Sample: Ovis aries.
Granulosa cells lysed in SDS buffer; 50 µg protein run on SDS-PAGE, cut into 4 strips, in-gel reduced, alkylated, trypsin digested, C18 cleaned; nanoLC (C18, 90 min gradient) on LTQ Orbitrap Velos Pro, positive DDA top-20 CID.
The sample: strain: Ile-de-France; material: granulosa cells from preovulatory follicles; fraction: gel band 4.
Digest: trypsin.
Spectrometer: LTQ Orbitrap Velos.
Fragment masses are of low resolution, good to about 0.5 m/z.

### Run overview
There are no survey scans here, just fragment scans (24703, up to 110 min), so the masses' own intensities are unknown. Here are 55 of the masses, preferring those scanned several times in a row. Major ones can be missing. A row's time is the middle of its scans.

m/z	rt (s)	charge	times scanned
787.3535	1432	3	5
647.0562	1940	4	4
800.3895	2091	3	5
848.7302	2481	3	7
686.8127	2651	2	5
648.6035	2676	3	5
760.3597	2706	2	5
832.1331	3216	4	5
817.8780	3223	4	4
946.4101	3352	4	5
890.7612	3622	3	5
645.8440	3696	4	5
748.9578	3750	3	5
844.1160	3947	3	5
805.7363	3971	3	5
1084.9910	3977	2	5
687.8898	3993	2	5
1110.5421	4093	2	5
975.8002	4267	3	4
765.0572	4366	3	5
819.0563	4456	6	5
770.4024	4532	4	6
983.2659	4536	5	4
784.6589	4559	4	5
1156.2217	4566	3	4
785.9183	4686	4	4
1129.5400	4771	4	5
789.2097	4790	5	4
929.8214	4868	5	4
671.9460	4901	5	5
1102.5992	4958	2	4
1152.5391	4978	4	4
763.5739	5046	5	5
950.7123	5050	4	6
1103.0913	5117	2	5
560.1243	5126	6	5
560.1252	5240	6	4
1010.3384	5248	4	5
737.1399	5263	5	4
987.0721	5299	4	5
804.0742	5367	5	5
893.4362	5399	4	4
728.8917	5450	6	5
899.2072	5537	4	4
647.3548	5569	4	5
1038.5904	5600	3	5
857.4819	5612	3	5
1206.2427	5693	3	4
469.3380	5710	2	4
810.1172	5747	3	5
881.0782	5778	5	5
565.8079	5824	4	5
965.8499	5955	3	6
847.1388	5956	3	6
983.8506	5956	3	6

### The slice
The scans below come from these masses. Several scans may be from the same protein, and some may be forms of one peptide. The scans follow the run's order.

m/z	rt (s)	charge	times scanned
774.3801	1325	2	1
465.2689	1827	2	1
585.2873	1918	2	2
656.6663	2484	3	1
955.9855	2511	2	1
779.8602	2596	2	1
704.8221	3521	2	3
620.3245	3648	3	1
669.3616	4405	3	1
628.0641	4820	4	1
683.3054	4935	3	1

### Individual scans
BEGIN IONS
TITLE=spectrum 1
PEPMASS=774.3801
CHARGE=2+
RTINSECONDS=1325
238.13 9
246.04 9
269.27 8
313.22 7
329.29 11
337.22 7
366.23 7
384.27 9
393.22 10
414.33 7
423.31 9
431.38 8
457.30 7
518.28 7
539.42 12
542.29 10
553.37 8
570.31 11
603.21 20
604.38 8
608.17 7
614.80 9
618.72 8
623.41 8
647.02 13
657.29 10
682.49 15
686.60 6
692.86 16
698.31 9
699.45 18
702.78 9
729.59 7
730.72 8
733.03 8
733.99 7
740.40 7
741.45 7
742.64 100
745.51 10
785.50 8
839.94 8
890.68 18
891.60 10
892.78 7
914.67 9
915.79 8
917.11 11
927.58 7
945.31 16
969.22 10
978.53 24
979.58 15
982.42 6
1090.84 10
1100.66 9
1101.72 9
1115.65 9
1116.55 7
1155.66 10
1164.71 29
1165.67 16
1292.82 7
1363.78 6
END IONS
First choice: SPAGAGESKC(+57.02)PLM(+15.99)VK
Match probability: 0.99
Interpreted peaks:
y2	246.04
y3	393.22
y5	603.21
y8	978.53
y10	1164.71
y12	1292.82
y12²⁺	647.02
y13	1363.78
y13²⁺	682.49
b4	313.22
b5	384.27
b7	570.31
b8	657.29
b9	785.50
b10	945.31
b12	1155.66
y6-H2O	745.51
b3-H2O	238.13
b5-H2O	366.23
b6-H2O	423.31
b10-H2O	927.58
a7	542.29
y5 iso1	604.38
y8 iso1	979.58
y10 iso1	1165.67

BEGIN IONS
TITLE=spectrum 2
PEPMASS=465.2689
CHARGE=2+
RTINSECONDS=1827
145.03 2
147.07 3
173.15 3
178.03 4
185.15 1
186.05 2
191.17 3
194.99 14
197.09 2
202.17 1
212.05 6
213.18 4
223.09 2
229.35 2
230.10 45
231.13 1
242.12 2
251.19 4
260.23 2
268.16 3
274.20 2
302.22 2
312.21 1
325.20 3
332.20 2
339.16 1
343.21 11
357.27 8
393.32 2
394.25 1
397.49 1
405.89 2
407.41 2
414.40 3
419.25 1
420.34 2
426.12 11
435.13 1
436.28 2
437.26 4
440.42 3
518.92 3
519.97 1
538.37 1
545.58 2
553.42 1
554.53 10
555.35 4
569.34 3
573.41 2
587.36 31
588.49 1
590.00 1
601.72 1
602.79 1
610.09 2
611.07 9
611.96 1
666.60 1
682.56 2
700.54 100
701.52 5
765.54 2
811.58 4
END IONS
First choice: TQLETPLK
Match probability: 0.99
Interpreted peaks:
y1	147.07
y3	357.27
y5	587.36
y6	700.54
b2	230.10
b3	343.21
y4-H2O	440.42
y5-H2O	569.34
y6-H2O	682.56
b2-H2O	212.05
b3-H2O	325.20
y5 iso1	588.49
y6 iso1	701.52

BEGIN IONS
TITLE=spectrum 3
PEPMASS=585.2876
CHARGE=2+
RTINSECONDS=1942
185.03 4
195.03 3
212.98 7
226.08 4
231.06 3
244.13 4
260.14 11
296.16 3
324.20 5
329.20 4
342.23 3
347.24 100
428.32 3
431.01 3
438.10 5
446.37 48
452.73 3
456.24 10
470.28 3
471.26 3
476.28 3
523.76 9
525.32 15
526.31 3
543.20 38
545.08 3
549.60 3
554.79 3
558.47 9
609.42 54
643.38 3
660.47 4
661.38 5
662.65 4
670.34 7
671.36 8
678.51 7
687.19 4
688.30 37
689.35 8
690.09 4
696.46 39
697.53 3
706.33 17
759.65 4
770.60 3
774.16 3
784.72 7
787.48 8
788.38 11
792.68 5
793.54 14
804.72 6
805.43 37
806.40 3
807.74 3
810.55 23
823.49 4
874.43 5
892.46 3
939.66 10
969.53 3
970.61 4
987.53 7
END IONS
First choice: ETENSYVSLK
Match probability: 0.99
Interpreted peaks:
y2	260.14
y3	347.24
y4	446.37
y5	609.42
y6	696.46
y7	810.55
y8	939.66
y8²⁺	470.28
b2	231.06
b7	823.49
y4-H2O	428.32
y6-H2O	678.51
y7-NH3	793.54
b3-H2O	342.23
b4-H2O	456.24
b5-H2O	543.20
b6-H2O	706.33
b7-H2O	805.43
b8-H2O	892.46
y6 iso1	697.53

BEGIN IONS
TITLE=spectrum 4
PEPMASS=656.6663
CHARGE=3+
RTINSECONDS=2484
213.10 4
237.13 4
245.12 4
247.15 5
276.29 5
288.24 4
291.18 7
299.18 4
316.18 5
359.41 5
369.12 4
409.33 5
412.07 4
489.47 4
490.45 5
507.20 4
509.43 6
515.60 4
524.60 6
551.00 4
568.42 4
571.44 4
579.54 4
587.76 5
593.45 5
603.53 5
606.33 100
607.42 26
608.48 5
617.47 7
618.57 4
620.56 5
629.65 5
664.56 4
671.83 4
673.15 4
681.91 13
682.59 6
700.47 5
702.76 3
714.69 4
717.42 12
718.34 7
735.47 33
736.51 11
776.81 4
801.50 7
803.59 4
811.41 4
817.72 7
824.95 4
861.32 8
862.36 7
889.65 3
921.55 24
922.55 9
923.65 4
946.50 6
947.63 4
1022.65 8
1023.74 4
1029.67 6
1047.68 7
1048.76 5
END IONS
First choice: VFKK(+57.02)AADETWEPFASGK
Match probability: 0.30
Competing matches: VFK(+57.02)KAADETWEPFASGK (prob. 0.30); (+57.02)-VFKKAADETWEPFASGK (prob. 0.05)
The peaks do not settle the modification site.
Interpreted peaks, assuming the first:
y3	291.18
y5	509.43
y6	606.33
y7	735.47
y8	921.55
y9	1022.65
b2	247.15
b8	946.50
b9	1047.68
b11²⁺	681.91
y7-H2O	717.42
y6 iso1	607.42
y7-H2O iso1	718.34
y7 iso1	736.51
y8 iso1	922.55
b8 iso1	947.63
y9 iso1	1023.74
b9 iso1	1048.76

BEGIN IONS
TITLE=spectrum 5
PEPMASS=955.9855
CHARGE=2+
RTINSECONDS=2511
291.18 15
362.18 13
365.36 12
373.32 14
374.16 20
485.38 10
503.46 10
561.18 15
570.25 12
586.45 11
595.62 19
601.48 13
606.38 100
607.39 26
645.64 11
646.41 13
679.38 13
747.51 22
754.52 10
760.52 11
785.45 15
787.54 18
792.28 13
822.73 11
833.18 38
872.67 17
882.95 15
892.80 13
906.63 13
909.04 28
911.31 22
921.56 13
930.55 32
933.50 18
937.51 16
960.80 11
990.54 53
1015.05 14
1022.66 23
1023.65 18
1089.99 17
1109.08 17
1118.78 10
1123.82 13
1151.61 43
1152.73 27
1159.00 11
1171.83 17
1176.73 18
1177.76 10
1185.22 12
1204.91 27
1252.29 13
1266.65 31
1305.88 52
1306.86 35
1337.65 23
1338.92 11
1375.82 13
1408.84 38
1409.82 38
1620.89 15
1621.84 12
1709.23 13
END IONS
First choice: VFKKAADETWEPFASGK
Match probability: 0.99
Interpreted peaks:
y3	291.18
y4	362.18
y6	606.38
y8	921.56
y9	1022.66
y10	1151.61
y11	1266.65
y12	1337.65
y13	1408.84
y15²⁺	833.18
y16²⁺	906.63
b4	503.46
b7	760.52
b9	990.54
b10	1176.73
b11	1305.88
b14	1620.89
b4-H2O	485.38
y6 iso1	607.39
y9 iso1	1023.65
y10 iso1	1152.73
b10 iso1	1177.76
b11 iso1	1306.86
y13 iso1	1409.82
b14 iso1	1621.84

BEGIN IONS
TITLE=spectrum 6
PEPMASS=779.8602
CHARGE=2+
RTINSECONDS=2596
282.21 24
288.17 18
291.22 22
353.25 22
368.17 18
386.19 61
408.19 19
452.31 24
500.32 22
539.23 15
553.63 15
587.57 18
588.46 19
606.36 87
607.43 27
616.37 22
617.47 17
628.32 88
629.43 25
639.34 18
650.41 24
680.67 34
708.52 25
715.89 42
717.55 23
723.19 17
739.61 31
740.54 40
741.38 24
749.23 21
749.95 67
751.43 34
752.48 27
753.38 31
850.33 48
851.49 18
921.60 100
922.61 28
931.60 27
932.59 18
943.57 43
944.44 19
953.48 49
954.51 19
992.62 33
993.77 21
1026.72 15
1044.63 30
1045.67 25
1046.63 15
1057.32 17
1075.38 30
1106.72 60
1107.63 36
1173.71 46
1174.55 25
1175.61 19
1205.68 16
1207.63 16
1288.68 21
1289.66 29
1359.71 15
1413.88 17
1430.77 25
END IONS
Compared with scan 5, this peptide measures about 352.25 Da lighter. Recurring here: scan 5's y3 and y6. Shifted by that mass: scan 5's b11 to 953.48 (b8 here).
First choice: KAADETWEPFASGK with a sodium ion in place of a proton (+21.982 Da); the site is not settled
Match probability: 0.90
Interpreted peaks:
y3	291.22
y6	606.36
y8	943.57
y9	1044.63
y10	1173.71
y10²⁺	587.57
y11	1288.68
y12	1359.71
y12²⁺	680.67
y13	1430.77
y13²⁺	715.89
b4	386.19
b6	616.37
b8	953.48
b4-H2O	368.17
a6 or y6-H2O	588.46
y6 iso1	607.43
y8 iso1	944.44
b8 iso1	954.51
y9 iso1	1045.67
y10 iso1	1174.55

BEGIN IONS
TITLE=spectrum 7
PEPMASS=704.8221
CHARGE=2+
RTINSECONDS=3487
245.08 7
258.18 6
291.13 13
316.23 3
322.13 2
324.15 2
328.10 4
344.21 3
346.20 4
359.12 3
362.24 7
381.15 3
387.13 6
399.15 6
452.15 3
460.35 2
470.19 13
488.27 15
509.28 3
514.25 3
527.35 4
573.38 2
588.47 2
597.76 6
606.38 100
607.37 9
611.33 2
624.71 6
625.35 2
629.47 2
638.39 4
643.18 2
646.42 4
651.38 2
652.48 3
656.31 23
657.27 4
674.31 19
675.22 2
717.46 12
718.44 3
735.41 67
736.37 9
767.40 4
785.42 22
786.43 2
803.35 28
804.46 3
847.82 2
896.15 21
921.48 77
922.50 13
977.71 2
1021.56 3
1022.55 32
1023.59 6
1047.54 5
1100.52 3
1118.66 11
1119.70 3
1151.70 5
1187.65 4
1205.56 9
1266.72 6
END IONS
Against scan 5, this peptide measures about 502.33 Da lighter. The peaks in common include scan 5's y3, y4, y6, y8, y9, y10 and y11. Moved by the same mass: that scan's b7 to 258.18 (b3 here), b9 to 488.27 (b5 here), b10 to 674.31 (b6 here), b11 to 803.35 (b7 here), b14 to 1118.66 (b10 here).
First choice: AADETWEPFASGK
Match probability: 0.99
Interpreted peaks:
y3	291.13
y4	362.24
y5	509.28
y6	606.38
y7	735.41
y8	921.48
y9	1022.55
y10	1151.70
y11	1266.72
b3	258.18
b4	387.13
b5	488.27
b6	674.31
b7	803.35
b9	1047.54
b10	1118.66
b11	1205.56
y4-H2O	344.21
y7-H2O	717.46
b5-H2O	470.19
b6-H2O	656.31
b7-H2O	785.42
b10-H2O	1100.52
b11-H2O	1187.65
y6 iso1	607.37
b6-H2O iso1	657.27
b6 iso1	675.22
y7 iso1	736.37
b7-H2O iso1	786.43
b7 iso1	804.46
y8 iso1	922.50
y9 iso1	1023.59
b10 iso1	1119.70

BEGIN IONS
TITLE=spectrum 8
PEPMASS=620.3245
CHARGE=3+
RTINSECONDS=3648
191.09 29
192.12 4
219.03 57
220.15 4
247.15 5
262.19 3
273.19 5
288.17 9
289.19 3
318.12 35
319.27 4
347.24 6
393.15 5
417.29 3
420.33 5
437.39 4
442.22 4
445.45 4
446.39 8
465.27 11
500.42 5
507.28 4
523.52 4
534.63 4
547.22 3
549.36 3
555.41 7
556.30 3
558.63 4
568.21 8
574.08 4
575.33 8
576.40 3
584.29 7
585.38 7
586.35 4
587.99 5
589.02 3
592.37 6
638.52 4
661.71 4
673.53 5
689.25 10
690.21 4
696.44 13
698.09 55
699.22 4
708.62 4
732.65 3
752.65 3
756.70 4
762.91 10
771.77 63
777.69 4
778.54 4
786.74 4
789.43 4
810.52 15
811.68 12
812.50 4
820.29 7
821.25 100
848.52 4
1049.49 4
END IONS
Against scan 3, this peptide measures about 689.39 Da heavier. Shared peaks include scan 3's y3, y4, y6 and y7.
First choice: AFVFPKETENSYVSLK
Match probability: 0.99
Interpreted peaks:
y3	347.24
y4	446.39
y6	696.44
y7	810.52
y10²⁺	585.38
y12²⁺	698.09
y13²⁺	771.77
y14²⁺	821.25
b2	219.03
b3	318.12
b4	465.27
b9	1049.49
a2	191.09
y12-H2O²⁺ or y12-NH3²⁺	689.25

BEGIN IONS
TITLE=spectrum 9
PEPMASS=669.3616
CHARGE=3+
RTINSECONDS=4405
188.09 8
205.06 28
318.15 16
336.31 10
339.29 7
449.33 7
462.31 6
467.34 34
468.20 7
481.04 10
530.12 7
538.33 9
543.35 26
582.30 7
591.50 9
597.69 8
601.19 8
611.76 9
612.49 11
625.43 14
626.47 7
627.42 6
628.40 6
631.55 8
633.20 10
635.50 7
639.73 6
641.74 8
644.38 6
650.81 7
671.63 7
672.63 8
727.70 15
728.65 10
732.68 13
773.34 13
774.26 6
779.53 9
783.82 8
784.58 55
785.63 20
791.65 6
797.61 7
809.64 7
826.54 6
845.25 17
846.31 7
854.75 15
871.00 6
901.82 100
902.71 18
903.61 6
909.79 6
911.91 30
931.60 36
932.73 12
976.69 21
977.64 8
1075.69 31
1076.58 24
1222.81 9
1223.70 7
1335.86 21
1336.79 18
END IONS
First choice: ALNYEAKGEVFIKPQLW
Match probability: 0.99
Interpreted peaks:
y1	205.06
y2	318.15
y4	543.35
y5	671.63
y5²⁺	336.31
y6	784.58
y7	931.60
y11³⁺	449.33
y14²⁺	854.75
y15²⁺	911.91
b4	462.31
b5	591.50
b9	976.69
b10	1075.69
b10²⁺	538.33
b11	1222.81
b11²⁺	611.76
b12	1335.86
b13²⁺	732.68
b15²⁺	845.25
b16²⁺	901.82
b6-H2O	644.38
y13²⁺ or b7-NH3	773.34
y6 iso1	785.63
y7 iso1	932.73
b9 iso1	977.64
b10 iso1	1076.58
b11 iso1	1223.70
b12 iso1	1336.79

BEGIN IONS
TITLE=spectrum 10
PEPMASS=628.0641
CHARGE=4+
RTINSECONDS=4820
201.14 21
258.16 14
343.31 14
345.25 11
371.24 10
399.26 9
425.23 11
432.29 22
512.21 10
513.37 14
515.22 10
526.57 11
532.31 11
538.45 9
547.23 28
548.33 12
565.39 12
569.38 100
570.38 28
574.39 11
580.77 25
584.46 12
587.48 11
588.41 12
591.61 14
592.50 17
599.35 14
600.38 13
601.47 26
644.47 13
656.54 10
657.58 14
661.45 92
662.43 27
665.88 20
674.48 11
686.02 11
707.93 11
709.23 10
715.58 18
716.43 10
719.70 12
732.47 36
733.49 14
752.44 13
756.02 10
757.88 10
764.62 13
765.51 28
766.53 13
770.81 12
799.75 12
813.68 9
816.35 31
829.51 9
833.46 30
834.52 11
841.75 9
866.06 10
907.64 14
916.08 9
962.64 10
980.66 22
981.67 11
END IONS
First choice: SLGISPFHEYAEVVFTANDSGLR
Match probability: 0.99
Interpreted peaks:
y3	345.25
y4	432.29
y5	547.23
y6	661.45
y7	732.47
y8	833.46
y9	980.66
b2	201.14
b3	258.16
b4	371.24
b14²⁺	765.51
y8-NH3	816.35
a4	343.31
y5 iso1	548.33
y6 iso1	662.43
y7 iso1	733.49
y8 iso1	834.52
y9 iso1	981.67

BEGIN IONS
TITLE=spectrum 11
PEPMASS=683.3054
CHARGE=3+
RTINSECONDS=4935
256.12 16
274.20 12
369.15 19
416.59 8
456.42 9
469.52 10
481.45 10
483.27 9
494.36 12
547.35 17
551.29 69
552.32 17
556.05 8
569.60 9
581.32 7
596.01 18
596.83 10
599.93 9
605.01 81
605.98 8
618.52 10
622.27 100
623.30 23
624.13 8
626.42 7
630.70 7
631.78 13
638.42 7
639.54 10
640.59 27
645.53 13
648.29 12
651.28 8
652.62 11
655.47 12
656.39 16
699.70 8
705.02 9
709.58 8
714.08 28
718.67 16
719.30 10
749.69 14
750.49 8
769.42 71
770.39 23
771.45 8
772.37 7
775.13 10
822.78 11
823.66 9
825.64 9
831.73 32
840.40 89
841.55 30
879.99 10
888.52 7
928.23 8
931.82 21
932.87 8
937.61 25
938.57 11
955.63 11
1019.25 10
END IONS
First choice: DASIILGQEQDAFAGGFDR, carrying a calcium ion in place of two protons (+37.947 Da) at an undetermined site
Match probability: 0.90
Interpreted peaks:
y4	494.36
y5	551.29
y6	622.27
y7	769.42
y8	840.40
y14²⁺	775.13
y15²⁺	831.73
b3	274.20
b9²⁺	483.27
b10²⁺	547.35
b11²⁺	605.01
b12²⁺	640.59
b13²⁺	714.08
b14²⁺	749.69
b17²⁺	879.99
b18²⁺	937.61
b3-H2O	256.12
b4-H2O	369.15
b11-H2O²⁺	596.01
b13-H2O²⁺	705.02
y5 iso1	552.32
y6 iso1	623.30
y7 iso1	770.39
y8 iso1	841.55

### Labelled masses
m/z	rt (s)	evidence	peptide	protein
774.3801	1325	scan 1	SPAGAGESKC(+57.02)PLM(+15.99)VK	TTR
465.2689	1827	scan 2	TQLETPLK	CRP
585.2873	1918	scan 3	ETENSYVSLK	CRP
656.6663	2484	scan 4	VFKK(+57.02)AADETWEPFASGK (only a guess)	TTR, if the peptide is right
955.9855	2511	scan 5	VFKKAADETWEPFASGK	TTR
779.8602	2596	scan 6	KAADETWEPFASGK + a sodium ion in place of a proton (+21.982 Da) (site open)	TTR
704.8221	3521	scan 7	AADETWEPFASGK	TTR
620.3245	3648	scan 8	AFVFPKETENSYVSLK	CRP
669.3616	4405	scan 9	ALNYEAKGEVFIKPQLW	CRP
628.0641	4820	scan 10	SLGISPFHEYAEVVFTANDSGLR	TTR
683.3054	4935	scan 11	DASIILGQEQDAFAGGFDR and a calcium ion in place of two protons (+37.947 Da), position not fixed by the fragments	CRP

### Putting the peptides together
- Scans 1, 5, 6, 7 and 10: 5 peptides of Transthyretin (TTR, P12303). These scans cover residues 21-35, 52-68 and 101-123 of its 147 residues. Scan 4 may belong here too.
- Scans 2, 3, 8, 9 and 11: 5 peptides of C-reactive protein (CRP, A0AC11DII0). These scans cover residues 27-50, 149-167 and 208-224 of its 224 residues.